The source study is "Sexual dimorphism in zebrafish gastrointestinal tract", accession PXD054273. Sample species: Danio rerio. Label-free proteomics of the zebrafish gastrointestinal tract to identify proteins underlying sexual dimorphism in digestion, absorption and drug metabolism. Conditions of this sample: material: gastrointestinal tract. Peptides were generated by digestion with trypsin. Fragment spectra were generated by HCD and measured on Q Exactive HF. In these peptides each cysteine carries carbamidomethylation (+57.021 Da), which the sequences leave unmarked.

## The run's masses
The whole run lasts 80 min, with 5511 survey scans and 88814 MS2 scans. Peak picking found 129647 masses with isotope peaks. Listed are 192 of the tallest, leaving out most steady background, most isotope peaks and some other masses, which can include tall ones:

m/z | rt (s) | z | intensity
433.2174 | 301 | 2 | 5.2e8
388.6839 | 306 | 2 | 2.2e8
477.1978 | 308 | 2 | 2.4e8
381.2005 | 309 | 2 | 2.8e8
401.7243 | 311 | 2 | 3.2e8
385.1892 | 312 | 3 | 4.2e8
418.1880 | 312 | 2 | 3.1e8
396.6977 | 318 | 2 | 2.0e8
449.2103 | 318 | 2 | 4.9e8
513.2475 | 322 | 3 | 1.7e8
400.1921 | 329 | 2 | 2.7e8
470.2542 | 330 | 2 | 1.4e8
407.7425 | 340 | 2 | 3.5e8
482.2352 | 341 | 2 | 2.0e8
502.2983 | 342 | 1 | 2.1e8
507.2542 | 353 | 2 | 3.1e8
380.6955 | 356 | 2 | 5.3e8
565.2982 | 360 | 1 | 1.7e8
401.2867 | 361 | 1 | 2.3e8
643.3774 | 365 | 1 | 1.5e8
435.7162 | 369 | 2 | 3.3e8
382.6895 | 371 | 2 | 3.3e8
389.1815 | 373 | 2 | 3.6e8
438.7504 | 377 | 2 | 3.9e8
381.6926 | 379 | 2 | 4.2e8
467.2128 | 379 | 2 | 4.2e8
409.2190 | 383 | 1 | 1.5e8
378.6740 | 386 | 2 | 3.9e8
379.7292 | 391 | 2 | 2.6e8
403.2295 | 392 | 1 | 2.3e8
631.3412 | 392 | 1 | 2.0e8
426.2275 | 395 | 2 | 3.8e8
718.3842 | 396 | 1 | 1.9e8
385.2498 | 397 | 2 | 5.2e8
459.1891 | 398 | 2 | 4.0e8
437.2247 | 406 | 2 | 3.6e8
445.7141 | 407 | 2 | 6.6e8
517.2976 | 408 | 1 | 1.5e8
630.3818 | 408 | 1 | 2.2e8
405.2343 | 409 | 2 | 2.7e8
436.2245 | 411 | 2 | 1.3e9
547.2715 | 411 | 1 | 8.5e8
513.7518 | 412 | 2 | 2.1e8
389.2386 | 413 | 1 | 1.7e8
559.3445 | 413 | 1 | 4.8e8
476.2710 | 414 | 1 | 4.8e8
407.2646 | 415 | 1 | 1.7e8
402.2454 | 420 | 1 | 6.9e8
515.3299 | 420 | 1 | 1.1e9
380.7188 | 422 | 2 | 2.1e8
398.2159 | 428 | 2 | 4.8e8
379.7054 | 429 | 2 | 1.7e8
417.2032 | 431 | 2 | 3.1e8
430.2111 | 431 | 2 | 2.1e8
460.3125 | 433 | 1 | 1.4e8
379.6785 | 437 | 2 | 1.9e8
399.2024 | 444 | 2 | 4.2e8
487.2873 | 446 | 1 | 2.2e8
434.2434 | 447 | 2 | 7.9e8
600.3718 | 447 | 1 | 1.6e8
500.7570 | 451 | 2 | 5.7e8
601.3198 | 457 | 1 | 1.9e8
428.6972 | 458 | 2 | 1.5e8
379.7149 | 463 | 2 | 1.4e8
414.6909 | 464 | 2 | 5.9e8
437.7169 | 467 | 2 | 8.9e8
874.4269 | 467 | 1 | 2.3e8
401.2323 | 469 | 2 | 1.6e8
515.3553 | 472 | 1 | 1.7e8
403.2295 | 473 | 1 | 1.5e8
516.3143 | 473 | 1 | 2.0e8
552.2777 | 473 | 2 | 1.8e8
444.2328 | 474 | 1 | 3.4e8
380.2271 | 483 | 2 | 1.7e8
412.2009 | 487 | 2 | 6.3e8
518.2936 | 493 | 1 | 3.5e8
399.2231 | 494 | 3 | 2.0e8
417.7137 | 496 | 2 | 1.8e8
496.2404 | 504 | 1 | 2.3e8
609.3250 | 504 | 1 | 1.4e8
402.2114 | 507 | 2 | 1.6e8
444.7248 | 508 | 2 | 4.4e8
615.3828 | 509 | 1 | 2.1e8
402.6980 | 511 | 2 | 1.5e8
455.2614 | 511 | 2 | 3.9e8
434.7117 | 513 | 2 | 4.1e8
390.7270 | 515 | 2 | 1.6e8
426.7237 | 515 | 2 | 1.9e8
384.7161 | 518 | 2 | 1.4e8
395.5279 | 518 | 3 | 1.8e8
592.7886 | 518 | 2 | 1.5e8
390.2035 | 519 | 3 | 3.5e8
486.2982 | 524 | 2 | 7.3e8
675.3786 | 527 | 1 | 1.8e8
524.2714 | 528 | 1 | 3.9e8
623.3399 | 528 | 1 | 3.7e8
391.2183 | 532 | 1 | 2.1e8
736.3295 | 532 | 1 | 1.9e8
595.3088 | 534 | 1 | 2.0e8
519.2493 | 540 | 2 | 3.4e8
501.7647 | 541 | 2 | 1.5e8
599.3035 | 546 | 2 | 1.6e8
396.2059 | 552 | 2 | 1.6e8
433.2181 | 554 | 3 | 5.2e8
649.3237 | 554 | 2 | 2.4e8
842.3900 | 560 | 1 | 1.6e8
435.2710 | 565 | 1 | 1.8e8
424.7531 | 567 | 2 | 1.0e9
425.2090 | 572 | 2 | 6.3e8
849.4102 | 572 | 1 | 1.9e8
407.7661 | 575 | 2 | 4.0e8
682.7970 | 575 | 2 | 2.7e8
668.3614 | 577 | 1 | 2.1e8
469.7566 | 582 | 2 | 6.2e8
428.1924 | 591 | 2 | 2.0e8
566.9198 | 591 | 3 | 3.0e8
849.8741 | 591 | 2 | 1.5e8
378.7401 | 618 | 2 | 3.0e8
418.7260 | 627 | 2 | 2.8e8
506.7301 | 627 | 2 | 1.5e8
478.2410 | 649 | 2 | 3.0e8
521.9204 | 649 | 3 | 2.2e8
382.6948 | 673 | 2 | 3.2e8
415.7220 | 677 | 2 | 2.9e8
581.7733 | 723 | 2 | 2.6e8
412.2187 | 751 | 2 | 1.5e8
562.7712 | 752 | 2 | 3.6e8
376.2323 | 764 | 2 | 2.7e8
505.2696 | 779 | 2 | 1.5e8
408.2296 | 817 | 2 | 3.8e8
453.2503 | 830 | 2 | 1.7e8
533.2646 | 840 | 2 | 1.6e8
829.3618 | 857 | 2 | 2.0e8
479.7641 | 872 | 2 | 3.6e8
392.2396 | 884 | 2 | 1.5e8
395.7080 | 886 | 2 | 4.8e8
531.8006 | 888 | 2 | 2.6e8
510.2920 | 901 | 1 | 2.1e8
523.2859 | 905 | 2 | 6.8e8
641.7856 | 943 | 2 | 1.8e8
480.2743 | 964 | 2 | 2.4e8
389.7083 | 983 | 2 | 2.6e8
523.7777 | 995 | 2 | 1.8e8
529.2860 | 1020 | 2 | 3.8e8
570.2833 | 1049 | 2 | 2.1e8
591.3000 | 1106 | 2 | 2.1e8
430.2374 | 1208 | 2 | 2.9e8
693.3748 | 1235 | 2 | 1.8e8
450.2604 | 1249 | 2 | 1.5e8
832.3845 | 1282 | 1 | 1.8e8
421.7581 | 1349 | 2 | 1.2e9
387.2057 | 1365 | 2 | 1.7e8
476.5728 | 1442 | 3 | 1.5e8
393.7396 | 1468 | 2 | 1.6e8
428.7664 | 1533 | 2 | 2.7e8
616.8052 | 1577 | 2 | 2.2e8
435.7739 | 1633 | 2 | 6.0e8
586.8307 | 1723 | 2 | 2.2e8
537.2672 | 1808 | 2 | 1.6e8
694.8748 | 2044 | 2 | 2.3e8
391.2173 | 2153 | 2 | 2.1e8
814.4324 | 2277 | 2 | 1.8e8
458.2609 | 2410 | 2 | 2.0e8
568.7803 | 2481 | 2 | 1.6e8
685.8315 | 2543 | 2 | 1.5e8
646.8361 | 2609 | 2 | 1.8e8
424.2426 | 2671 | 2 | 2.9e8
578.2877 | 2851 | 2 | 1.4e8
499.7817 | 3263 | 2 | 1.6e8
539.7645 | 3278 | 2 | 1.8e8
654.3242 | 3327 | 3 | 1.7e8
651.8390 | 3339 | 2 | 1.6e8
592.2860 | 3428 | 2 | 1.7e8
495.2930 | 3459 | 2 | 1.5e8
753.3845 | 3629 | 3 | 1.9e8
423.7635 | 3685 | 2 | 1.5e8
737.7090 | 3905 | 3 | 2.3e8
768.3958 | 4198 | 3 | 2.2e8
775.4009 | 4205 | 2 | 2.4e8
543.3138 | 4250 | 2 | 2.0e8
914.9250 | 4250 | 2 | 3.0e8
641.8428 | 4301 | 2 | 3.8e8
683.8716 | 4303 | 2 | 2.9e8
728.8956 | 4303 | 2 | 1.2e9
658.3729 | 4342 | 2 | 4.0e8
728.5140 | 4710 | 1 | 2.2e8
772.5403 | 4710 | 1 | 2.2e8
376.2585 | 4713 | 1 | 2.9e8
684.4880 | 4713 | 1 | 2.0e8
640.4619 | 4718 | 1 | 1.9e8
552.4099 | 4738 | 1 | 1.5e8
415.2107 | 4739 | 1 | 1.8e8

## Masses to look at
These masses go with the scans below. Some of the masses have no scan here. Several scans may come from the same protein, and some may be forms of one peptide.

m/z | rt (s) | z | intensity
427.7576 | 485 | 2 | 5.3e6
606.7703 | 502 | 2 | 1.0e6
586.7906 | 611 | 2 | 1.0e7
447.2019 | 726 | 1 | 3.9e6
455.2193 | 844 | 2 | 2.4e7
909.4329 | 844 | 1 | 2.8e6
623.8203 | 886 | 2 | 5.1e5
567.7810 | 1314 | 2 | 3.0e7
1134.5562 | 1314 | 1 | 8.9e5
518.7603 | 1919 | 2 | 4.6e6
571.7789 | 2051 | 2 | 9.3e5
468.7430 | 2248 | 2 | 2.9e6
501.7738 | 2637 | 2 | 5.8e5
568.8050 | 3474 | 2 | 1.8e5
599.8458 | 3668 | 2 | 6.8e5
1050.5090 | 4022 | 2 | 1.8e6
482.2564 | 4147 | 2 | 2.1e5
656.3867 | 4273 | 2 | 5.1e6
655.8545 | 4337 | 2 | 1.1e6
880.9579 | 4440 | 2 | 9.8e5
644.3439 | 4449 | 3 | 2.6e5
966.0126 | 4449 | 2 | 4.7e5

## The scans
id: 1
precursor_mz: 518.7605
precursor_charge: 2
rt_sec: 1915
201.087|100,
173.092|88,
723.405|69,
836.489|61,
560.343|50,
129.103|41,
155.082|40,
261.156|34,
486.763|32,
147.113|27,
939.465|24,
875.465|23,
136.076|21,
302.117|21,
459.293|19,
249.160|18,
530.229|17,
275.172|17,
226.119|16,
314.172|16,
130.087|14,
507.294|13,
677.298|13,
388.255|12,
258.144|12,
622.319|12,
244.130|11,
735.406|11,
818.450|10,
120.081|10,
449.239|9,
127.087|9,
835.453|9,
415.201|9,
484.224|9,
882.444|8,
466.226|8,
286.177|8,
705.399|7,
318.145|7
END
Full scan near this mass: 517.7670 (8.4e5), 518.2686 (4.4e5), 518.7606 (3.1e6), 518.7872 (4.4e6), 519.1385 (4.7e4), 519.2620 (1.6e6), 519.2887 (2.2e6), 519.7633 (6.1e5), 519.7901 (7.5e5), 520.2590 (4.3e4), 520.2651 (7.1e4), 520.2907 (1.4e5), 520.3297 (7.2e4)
Ion assignments: 147.113 [y1 +K], 261.156 [y2 +N], 507.294 [y4 +FV], 622.319 [y5 +D], 735.406 [y6 +L], 882.444 [y7 +M[+15.9949]], 939.465 [y8 +G], 155.082 [b2 +PG], 302.117 [b3 +M[+15.9949]], 415.201 [b4 +L], 530.229 [b5 +D], 677.298 [b6 +F], 129.103 [y1-H2O], 130.087 [y1-NH3], 244.130 [y2-NH3], 875.465 [y8-CH4SO], 127.087 [a2], 486.763 [precursor-CH4SO^2], 120.081 [imm(F)]
Suggested sequence: PGM[+15.9949]LDFVNK
Reliability: 0.99
Alternative assignments: -
Protein: Enoyl-CoA delta isomerase 2 isoform X1 (eci2, A0AC58IQ61)

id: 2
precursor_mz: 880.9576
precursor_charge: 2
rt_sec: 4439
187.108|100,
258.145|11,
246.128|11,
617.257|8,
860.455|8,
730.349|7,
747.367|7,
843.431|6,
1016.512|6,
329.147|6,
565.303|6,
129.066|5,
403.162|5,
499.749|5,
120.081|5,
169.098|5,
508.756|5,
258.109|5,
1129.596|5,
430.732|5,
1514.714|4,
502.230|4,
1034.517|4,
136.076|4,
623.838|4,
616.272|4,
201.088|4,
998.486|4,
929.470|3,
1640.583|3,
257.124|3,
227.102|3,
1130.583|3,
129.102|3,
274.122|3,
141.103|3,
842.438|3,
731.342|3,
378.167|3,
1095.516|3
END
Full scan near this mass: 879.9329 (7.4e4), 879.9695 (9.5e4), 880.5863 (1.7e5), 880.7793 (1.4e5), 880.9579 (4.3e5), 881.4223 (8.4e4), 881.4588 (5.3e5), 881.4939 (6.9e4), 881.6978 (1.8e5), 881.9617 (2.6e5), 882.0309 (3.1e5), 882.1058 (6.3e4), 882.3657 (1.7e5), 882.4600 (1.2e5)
Ion assignments: 187.108 [y2 +PA], 258.145 [y3 +A], 257.124 [b2 +QQ], 747.367 [b6], 860.455 [b7 +I], 1034.517 [b9 +SS], 169.098 [y2-H2O], 403.162 [b3-NH3], 502.230 [b4-NH3], 616.272 [b5-H2O], 617.257 [b5-NH3], 730.349 [b6-NH3], 842.438 [b7-H2O], 843.431 [b7-NH3], 929.470 [b8-H2O], 1016.512 [b9-H2O], 1129.596 [b10-H2O], 1130.583 [b10-NH3], 129.066 [internal GA], 201.088 [internal AE], 258.109 [internal GAE], 329.147 [internal GAEA], 378.167 [internal YVD], 136.076 [imm(Y)]
Suggested sequence: QQYVDLISSLVGAEAPA
Reliability: 0.90
Alternative assignments: -
Protein: Enoyl-CoA delta isomerase 2 isoform X1 (eci2, A0AC58IQ61)

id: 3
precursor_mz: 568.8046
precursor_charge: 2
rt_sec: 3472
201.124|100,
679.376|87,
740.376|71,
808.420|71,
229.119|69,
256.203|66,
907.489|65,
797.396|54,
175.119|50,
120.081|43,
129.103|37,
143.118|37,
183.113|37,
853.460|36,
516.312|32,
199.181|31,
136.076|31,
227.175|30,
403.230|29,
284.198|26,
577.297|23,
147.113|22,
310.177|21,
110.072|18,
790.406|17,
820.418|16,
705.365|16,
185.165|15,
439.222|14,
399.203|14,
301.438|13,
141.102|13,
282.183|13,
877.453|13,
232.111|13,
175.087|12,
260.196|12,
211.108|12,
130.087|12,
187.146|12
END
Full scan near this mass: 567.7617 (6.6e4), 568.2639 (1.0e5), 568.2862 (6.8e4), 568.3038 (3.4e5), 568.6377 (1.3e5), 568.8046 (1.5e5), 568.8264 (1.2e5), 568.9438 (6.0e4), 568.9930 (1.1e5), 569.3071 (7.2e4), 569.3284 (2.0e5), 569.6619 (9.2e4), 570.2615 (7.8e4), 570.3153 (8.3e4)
Ion assignments: 175.119 [y1 +R], 403.230 [y3 +LD], 516.312 [y4 +I], 679.376 [y5 +Y], 808.420 [y6 +E], 907.489 [y7 +V], 229.119 [b2 +EV], 790.406 [y6-H2O], 211.108 [b2-H2O], 310.177 [b3-H2O], 439.222 [b4-H2O], 201.124 [a2], 199.181 [internal IL-CO], 227.175 [internal IL], 136.076 [imm(Y)]
Suggested sequence: EVVEYILDR isolated at M+1
Reliability: 0.99
Alternative assignments: -
Protein: Mediator of RNA polymerase II transcription subunit 23 (med23, Q5RIW8)

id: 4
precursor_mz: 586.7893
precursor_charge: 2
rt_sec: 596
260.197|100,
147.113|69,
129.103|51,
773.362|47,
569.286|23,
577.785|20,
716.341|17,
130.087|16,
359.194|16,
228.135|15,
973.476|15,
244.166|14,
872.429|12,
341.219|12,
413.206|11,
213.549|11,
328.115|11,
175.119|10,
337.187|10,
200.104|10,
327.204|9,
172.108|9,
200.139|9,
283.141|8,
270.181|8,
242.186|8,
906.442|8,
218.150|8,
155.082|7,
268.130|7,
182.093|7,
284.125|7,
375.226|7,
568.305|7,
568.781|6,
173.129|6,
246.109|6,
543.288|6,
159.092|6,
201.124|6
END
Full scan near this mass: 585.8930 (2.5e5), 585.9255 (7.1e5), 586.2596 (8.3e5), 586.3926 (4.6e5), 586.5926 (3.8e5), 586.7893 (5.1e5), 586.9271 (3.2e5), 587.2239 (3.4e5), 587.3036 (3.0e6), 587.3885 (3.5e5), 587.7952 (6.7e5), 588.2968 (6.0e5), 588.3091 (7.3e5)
Ion assignments: 147.113 [y1 +K], 244.166 [y2 +P], 716.341 [y6], 773.362 [y7 +G], 872.429 [y8 +V], 973.476 [y9 +T], 200.104 [b2 +QA], 129.103 [y1-H2O], 130.087 [y1-NH3], 327.204 [y3-H2O], 182.093 [b2-H2O], 283.141 [b3-H2O], 284.125 [b3-NH3], 172.108 [a2], 577.785 [precursor-H2O^2], 155.082 [internal GP], 173.129 [internal TV-CO], 201.124 [internal TV]
Suggested sequence: QATVGPCNTPK
Reliability: 0.99
Alternative assignments: -
Protein: Enoyl-CoA delta isomerase 2 isoform X1 (eci2, A0AC58IQ61)

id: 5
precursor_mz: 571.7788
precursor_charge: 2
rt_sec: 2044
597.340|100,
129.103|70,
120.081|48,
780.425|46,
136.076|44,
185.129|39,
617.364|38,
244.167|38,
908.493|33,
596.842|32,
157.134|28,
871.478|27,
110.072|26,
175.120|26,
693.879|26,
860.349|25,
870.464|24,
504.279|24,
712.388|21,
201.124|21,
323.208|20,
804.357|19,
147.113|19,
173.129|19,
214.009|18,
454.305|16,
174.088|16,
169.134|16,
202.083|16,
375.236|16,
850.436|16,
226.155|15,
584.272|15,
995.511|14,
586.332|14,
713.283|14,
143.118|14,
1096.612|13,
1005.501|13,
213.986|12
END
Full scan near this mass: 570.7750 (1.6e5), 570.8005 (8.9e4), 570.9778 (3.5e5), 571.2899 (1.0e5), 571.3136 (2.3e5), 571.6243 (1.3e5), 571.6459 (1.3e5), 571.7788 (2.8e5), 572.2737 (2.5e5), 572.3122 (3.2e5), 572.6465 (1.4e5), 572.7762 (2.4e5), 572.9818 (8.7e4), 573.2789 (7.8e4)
Ion assignments: 175.120 [y1 +R], 375.236 [y3 +SL], 504.279 [y4 +E], 617.364 [y5 +L], 780.425 [y6 +Y], 908.493 [y7 +Q], 995.511 [y8 +S], 136.076 [imm(Y)]
Suggested sequence: M[+15.9949]SQYLESLR
Reliability: 0.99
Alternative assignments: -
Protein: NADH-cytochrome b5 reductase (cyb5r1, Q7ZVF8)
Looks chimeric with: GDKPADYGPVEEPLPK, charge 3, m/z 571.29; its peaks: 147.113 [y1], 244.167 [y2], 454.305 [y4], 584.272 [b6], 712.388 [y6], 804.357 [b8]

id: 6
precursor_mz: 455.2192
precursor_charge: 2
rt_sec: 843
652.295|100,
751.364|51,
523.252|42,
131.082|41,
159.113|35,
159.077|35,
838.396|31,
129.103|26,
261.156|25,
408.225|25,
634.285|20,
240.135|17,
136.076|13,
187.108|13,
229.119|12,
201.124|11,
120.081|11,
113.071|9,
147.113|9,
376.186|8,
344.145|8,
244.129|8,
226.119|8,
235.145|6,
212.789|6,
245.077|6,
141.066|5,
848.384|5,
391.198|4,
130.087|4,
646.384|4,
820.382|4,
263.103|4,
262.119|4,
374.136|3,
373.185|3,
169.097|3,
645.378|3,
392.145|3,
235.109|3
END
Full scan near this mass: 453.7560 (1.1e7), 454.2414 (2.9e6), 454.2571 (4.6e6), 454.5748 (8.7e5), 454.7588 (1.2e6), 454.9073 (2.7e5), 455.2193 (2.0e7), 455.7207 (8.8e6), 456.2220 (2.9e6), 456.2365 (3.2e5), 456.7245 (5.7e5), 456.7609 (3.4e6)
Ion assignments: 147.113 [y1 +K], 261.156 [y2 +N], 408.225 [y3 +F], 523.252 [y4 +D], 652.295 [y5 +E], 751.364 [y6 +V], 376.186 [y6^2], 838.396 [y7 +S], 159.077 [b2 +AS], 129.103 [y1-H2O], 130.087 [y1-NH3], 244.129 [y2-NH3], 391.198 [y3-NH3], 634.285 [y5-H2O], 820.382 [y7-H2O], 141.066 [b2-H2O], 240.135 [b3-H2O], 131.082 [a2], 159.113 [internal SV-CO], 169.097 [internal SV-H2O], 187.108 [internal SV], 201.124 [internal VE-CO], 229.119 [internal VE], 235.109 [internal DF-CO], 245.077 [internal ED], 262.119 [internal FN], 263.103 [internal DF], 344.145 [internal VED], 374.136 [internal EDF-H2O], 392.145 [internal EDF], 120.081 [imm(F)]
Suggested sequence: ASVEDFNK
Reliability: 0.99
Alternative assignments: -
Protein: Enoyl-CoA delta isomerase 2 isoform X1 (eci2, A0AC58IQ61)

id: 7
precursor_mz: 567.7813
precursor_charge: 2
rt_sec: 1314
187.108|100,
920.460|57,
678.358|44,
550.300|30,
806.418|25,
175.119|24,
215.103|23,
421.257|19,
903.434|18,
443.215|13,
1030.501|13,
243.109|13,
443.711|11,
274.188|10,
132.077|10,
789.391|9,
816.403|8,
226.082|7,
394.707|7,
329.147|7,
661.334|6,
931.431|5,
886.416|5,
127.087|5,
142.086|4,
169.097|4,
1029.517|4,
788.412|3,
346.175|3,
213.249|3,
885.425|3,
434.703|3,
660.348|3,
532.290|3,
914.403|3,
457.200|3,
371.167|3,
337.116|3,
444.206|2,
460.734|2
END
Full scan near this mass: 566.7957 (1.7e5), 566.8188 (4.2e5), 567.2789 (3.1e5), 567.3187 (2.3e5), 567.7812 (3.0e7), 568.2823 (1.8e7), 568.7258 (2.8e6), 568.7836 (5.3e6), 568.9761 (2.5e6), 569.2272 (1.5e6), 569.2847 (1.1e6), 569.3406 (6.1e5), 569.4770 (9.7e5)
Ion assignments: 175.119 [y1 +R], 274.188 [y2 +V], 421.257 [y3 +F], 550.300 [y4 +E], 678.358 [y5 +Q], 806.418 [y6 +Q], 920.460 [y7 +N], 460.734 [y7^2], 215.103 [b2 +DV], 329.147 [b3 +N], 457.200 [b4 +Q], 532.290 [y4-H2O], 660.348 [y5-H2O], 661.334 [y5-NH3], 788.412 [y6-H2O], 789.391 [y6-NH3], 394.707 [y6-H2O^2], 903.434 [y7-NH3], 187.108 [a2], 243.109 [internal NQ], 371.167 [internal NQQ]
Suggested sequence: DVNQQEFVR
Reliability: 0.99
Alternative assignments: -
Protein: Small ribosomal subunit protein eS19 (rps19, A0A0R4IJ49)

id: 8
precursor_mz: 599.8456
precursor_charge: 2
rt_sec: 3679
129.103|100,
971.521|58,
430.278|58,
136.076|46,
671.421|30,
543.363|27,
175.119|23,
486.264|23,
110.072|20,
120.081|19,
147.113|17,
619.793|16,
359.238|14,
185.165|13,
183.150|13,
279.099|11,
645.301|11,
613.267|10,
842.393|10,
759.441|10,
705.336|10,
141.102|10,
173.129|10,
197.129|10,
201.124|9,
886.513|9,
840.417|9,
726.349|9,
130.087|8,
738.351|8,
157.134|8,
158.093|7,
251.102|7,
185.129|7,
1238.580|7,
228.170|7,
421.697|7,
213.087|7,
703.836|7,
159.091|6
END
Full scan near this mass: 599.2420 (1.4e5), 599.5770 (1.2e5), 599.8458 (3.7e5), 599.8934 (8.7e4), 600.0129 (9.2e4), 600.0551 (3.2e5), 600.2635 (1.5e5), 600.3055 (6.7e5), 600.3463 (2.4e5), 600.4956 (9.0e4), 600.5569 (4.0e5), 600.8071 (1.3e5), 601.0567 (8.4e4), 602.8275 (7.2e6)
Ion assignments: 147.113 [y1 +K], 759.441 [y6], 971.521 [y8 +PD], 486.264 [y8^2], 228.170 [b2 +KV], 129.103 [y1-H2O], 130.087 [y1-NH3], 726.349 [internal PDWVDI], 159.091 [imm(W)]
Suggested sequence: KVPDWVDIVK
Reliability: 0.80
Alternative assignments: -
Protein: Small ribosomal subunit protein eS19 (rps19, A0A0R4IJ49), if the peptide is right

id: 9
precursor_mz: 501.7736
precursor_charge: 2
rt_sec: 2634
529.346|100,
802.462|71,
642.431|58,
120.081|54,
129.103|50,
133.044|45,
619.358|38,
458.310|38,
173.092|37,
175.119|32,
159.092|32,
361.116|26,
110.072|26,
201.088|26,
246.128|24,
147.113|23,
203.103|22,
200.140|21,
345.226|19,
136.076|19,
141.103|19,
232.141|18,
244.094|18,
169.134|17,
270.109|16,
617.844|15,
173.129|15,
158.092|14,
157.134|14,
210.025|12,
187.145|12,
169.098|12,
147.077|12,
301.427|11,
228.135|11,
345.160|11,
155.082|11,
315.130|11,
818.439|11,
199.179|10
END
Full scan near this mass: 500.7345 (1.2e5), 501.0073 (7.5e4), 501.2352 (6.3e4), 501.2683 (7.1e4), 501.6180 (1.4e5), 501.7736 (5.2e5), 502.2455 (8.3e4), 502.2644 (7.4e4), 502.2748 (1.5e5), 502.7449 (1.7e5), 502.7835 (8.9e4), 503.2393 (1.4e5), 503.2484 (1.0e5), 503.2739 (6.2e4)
Ion assignments: 175.119 [y1 +R], 232.141 [y2 +G], 345.226 [y3 +L], 458.310 [y4 +L], 529.346 [y5 +A], 642.431 [y6 +L], 802.462 [y7 +C], 201.088 [b2 +AE], 361.116 [b3 +C], 158.092 [y1-NH3], 173.092 [a2], 345.160 [internal CLA], 133.044 [imm(C(cam))]
Suggested sequence: AECLALLGR
Reliability: 0.99
Alternative assignments: -
Protein: DnaJ homolog subfamily C member 7 (dnajc7, A0A0R4IFJ1)

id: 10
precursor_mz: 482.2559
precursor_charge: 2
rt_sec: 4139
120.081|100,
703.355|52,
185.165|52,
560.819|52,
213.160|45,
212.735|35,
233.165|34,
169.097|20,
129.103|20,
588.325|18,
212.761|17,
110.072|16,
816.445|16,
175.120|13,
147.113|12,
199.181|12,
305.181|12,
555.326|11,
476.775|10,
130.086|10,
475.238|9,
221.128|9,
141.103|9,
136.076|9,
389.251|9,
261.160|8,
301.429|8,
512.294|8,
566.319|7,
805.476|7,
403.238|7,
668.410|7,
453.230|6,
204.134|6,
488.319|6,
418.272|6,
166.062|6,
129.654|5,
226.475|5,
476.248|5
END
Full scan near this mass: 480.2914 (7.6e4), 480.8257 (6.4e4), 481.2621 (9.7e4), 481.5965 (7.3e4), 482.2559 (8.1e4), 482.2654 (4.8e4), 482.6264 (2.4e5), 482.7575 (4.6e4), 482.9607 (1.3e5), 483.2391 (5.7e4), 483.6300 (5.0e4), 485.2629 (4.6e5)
Ion assignments: 175.120 [y1 +R], 475.238 [y3 +WN], 588.325 [y4 +L], 703.355 [y5 +D], 816.445 [y6 +L], 261.160 [b2 +FL], 233.165 [a2], 120.081 [imm(F)]
Suggested sequence: FLDLWNR
Reliability: 0.85
Alternative assignments: -
Protein: DCN1-like protein 2a isoform X1 (dcun1d2a, A0AC58GD41)

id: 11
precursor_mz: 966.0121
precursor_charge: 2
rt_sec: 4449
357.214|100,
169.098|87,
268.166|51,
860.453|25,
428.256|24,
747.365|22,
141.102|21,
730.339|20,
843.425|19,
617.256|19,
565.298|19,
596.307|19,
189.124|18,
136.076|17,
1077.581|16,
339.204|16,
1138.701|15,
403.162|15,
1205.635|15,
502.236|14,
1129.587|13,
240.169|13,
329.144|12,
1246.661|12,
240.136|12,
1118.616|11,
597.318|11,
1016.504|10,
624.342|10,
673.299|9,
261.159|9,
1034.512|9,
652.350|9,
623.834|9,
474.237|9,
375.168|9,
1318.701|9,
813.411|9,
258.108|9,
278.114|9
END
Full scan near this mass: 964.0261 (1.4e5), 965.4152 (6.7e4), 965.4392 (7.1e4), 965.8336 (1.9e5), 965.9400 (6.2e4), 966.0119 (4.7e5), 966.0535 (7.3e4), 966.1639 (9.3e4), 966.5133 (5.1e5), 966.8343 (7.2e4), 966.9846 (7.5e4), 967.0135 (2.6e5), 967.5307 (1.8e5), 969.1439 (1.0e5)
Relative to scan 2, this peptide measures about 170.11 Da heavier. The peaks in common include scan 2's b6, b7 and b9. Shifted by that mass: scan 2's y2 to 357.214 (y4 here), y3 to 428.256 (y5 here).
Ion assignments: 189.124 [y2 +VA], 357.214 [y4 +PA], 428.256 [y5 +A], 747.365 [b6], 860.453 [b7 +I], 1034.512 [b9 +SS], 1246.661 [b11 +LV], 339.204 [y4-H2O], 403.162 [b3-NH3], 502.236 [b4-NH3], 617.256 [b5-NH3], 730.339 [b6-NH3], 843.425 [b7-NH3], 1016.504 [b9-H2O], 1129.587 [b10-H2O], 141.102 [internal AP-CO], 169.098 [internal AP], 240.136 [internal APA], 258.108 [internal GAE], 268.166 [internal PAV], 329.144 [internal GAEA], 136.076 [imm(Y)]
Suggested sequence: QQYVDLISSLVGAEAPAVA
Reliability: 0.90
Alternative assignments: -
Protein: Enoyl-CoA delta isomerase 2 isoform X1 (eci2, A0AC58IQ61)

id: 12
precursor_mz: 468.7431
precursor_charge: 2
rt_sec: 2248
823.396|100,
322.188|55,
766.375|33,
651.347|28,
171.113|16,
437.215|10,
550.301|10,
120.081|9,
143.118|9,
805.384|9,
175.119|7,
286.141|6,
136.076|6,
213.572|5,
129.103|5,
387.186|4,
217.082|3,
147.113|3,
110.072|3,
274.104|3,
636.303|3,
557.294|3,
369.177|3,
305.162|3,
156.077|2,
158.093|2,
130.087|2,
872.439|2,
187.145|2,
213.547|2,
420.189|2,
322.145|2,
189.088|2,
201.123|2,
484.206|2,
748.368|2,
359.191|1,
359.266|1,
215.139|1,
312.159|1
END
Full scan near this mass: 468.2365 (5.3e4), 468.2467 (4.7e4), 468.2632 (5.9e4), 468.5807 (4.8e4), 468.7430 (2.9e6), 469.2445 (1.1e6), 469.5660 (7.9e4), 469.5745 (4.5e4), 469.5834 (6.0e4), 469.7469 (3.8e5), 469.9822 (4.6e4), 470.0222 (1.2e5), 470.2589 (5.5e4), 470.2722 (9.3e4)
Ion assignments: 175.119 [y1 +R], 322.188 [y2 +F], 437.215 [y3 +D], 550.301 [y4 +I], 651.347 [y5 +T], 766.375 [y6 +D], 823.396 [y7 +G], 171.113 [b2 +IG], 286.141 [b3 +D], 387.186 [b4 +T], 158.093 [y1-NH3], 305.162 [y2-NH3], 420.189 [y3-NH3], 748.368 [y6-H2O], 805.384 [y7-H2O], 369.177 [b4-H2O], 143.118 [a2], 359.191 [a4], 187.145 [internal TI-CO], 189.088 [internal DT-CO], 215.139 [internal TI], 217.082 [internal DT], 274.104 [internal GDT], 120.081 [imm(F)]
Suggested sequence: IGDTIDFR
Reliability: 0.98
Alternative assignments: -
Protein: a variant or close relative of NADH-cytochrome b5 reductase (cyb5r1, Q7ZVF8)

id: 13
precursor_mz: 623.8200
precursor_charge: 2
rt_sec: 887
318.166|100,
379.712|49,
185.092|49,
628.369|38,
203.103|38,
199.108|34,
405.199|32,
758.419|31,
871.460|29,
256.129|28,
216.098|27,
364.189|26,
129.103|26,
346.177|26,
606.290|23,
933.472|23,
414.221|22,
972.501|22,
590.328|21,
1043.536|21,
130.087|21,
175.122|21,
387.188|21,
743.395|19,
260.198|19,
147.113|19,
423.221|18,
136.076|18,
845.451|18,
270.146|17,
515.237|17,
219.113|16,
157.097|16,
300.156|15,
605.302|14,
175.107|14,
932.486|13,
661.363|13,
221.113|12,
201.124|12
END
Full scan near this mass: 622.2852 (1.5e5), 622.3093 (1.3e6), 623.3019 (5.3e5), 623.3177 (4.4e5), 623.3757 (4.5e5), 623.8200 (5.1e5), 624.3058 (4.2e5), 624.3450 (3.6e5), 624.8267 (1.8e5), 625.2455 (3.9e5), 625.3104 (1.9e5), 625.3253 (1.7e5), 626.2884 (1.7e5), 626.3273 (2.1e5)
Ion assignments: 147.113 [y1 +K], 628.369 [y6], 743.395 [y7 +D], 871.460 [y9 +GA], 972.501 [y10 +T], 1043.536 [y11 +A], 203.103 [b2 +TT], 129.103 [y1-H2O], 130.087 [y1-NH3], 201.124 [y2-NH3], 185.092 [b2-H2O], 256.129 [b3-H2O], 175.107 [a2]
Suggested sequence: TTATGADPVDVAK isolated at M+1
Reliability: 0.99
Alternative assignments: -
Protein: Dehydrogenase/reductase SDR family member 7B (dhrs7b, Q566S6)

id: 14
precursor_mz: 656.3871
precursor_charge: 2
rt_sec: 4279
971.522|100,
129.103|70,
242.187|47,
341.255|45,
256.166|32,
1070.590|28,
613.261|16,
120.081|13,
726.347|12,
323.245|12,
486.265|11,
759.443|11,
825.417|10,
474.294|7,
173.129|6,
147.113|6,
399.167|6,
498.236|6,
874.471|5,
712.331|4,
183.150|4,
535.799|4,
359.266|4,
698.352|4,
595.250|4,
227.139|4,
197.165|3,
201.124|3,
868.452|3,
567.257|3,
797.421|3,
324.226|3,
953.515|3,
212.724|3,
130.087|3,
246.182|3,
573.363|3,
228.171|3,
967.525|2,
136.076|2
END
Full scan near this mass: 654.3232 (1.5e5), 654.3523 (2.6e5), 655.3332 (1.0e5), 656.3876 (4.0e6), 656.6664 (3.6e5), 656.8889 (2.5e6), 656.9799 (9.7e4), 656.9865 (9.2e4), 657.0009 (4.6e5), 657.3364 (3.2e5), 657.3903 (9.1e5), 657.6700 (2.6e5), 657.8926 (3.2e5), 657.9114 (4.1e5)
Ion assignments: 147.113 [y1 +K], 246.182 [y2 +V], 359.266 [y3 +I], 474.294 [y4 +D], 573.363 [y5 +V], 759.443 [y6 +W], 874.471 [y7 +D], 971.522 [y8 +P], 486.265 [y8^2], 1070.590 [y9 +V], 535.799 [y9^2], 242.187 [b2 +LK], 341.255 [b3 +V], 953.515 [b8], 129.103 [y1-H2O], 130.087 [y1-NH3], 228.171 [y2-H2O], 323.245 [b3-H2O], 324.226 [b3-NH3], 399.167 [internal PDW], 498.236 [internal VPDW], 613.261 [internal PDWVD], 726.347 [internal PDWVDI]
Suggested sequence: LKVPDWVDIVK
Reliability: 0.99
Alternative assignments: -
Protein: Small ribosomal subunit protein eS19 (rps19, A0A0R4IJ49)

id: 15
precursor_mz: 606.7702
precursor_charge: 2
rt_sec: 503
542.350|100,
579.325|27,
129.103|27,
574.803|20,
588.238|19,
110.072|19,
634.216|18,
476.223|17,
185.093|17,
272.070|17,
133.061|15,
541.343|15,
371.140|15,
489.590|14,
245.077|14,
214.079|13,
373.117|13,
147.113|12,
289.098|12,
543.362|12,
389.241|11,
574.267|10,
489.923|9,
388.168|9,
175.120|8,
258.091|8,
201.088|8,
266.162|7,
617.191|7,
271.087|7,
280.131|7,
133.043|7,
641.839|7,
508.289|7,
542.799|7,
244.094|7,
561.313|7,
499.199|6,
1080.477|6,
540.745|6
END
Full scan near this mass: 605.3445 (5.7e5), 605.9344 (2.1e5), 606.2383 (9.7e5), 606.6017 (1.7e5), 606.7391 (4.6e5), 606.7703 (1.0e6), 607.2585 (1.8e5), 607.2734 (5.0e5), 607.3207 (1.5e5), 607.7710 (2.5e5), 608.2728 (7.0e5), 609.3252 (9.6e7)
Ion assignments: 133.061 [y1 +N], 634.216 [y5], 266.162 [b2 +HK], 508.289 [b4 +EL], 579.325 [b5 +A], 476.223 [b8^2 +PCD], 1080.477 [b9 +E], 540.745 [b9^2], 244.094 [y2-H2O], 245.077 [y2-NH3], 617.191 [y5-NH3], 561.313 [b5-H2O], 373.117 [internal PCD], 110.072 [imm(H)], 133.043 [imm(C(cam))]
Suggested sequence: HKELAPCDEN
Reliability: 0.99
Alternative assignments: -
Protein: Small ribosomal subunit protein eS19 (rps19, A0A0R4IJ49)

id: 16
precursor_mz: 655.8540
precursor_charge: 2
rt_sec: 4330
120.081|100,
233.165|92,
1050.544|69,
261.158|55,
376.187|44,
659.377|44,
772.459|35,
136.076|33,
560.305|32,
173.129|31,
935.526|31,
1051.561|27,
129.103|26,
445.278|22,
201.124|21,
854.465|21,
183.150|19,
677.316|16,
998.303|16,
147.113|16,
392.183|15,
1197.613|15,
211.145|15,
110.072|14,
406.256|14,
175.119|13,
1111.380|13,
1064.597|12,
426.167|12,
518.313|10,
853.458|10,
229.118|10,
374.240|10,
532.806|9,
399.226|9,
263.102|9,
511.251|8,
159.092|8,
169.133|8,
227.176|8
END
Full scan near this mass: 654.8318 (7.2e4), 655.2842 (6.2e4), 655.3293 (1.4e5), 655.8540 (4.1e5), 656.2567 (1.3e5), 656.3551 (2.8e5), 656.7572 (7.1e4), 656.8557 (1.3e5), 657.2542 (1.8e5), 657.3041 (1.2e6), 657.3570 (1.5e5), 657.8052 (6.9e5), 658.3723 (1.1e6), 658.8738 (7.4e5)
Ion assignments: 147.113 [y1 +K], 374.240 [y3 +IN], 445.278 [y4 +A], 560.305 [y5 +D], 659.377 [y6 +V], 772.459 [y7 +L], 935.526 [y8 +Y], 1197.613 [y10 +FD], 261.158 [b2 +LF], 376.187 [b3 +D], 1050.544 [b9], 129.103 [y1-H2O], 233.165 [a2], 263.102 [internal FD], 392.183 [internal DYL], 399.226 [internal LVDA], 426.167 [internal FDY], 120.081 [imm(F)], 136.076 [imm(Y)]
Suggested sequence: LFDYLVDAINK
Reliability: 0.99
Alternative assignments: -
Protein: Osteoclast-stimulating factor 1 (myo1eb, Q6PFT4)

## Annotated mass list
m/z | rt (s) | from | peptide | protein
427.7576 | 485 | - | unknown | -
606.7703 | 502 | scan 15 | HKELAPCDEN | rps19
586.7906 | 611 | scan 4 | QATVGPCNTPK | eci2
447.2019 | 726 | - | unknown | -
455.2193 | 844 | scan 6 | ASVEDFNK | eci2
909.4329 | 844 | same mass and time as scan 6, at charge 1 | ASVEDFNK | eci2
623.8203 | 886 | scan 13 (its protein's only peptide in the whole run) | TTATGADPVDVAK isolated at M+1 | dhrs7b (rests on one peptide)
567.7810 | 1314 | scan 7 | DVNQQEFVR | rps19
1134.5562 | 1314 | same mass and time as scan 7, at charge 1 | DVNQQEFVR | rps19
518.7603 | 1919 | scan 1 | PGM[+15.9949]LDFVNK | eci2
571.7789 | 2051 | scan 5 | M[+15.9949]SQYLESLR | cyb5r1
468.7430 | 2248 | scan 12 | IGDTIDFR | a variant or close relative of cyb5r1
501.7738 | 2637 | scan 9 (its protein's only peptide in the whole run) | AECLALLGR | dnajc7 (rests on one peptide)
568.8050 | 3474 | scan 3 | EVVEYILDR isolated at M+1 | med23
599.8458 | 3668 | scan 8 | KVPDWVDIVK (uncertain) | rps19, if the peptide is right
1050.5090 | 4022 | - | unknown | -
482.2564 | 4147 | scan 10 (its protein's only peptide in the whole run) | FLDLWNR | dcun1d2a (rests on one peptide)
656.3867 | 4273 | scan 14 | LKVPDWVDIVK | rps19
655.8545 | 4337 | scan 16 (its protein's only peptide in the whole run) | LFDYLVDAINK | myo1eb (rests on one peptide)
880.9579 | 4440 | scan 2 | QQYVDLISSLVGAEAPA | eci2
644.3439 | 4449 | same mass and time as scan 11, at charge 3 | QQYVDLISSLVGAEAPAVA | eci2
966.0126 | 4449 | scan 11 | QQYVDLISSLVGAEAPAVA | eci2

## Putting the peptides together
- Scans 1, 2, 4, 6 and 11: 5 peptides of Enoyl-CoA delta isomerase 2 isoform X1 (eci2, A0AC58IQ61). These scans cover residues 3-10, 36-55 and 74-92 of its 357 residues.
- Scans 5 and 12: 2 peptides of NADH-cytochrome b5 reductase (cyb5r1, Q7ZVF8) or of its close relatives.
- Scans 7, 14 and 15: 3 peptides of Small ribosomal subunit protein eS19 (rps19, A0A0R4IJ49). These scans cover residues 15-23, 35-45 and 49-58 of its 152 residues. Scan 8 may belong here too.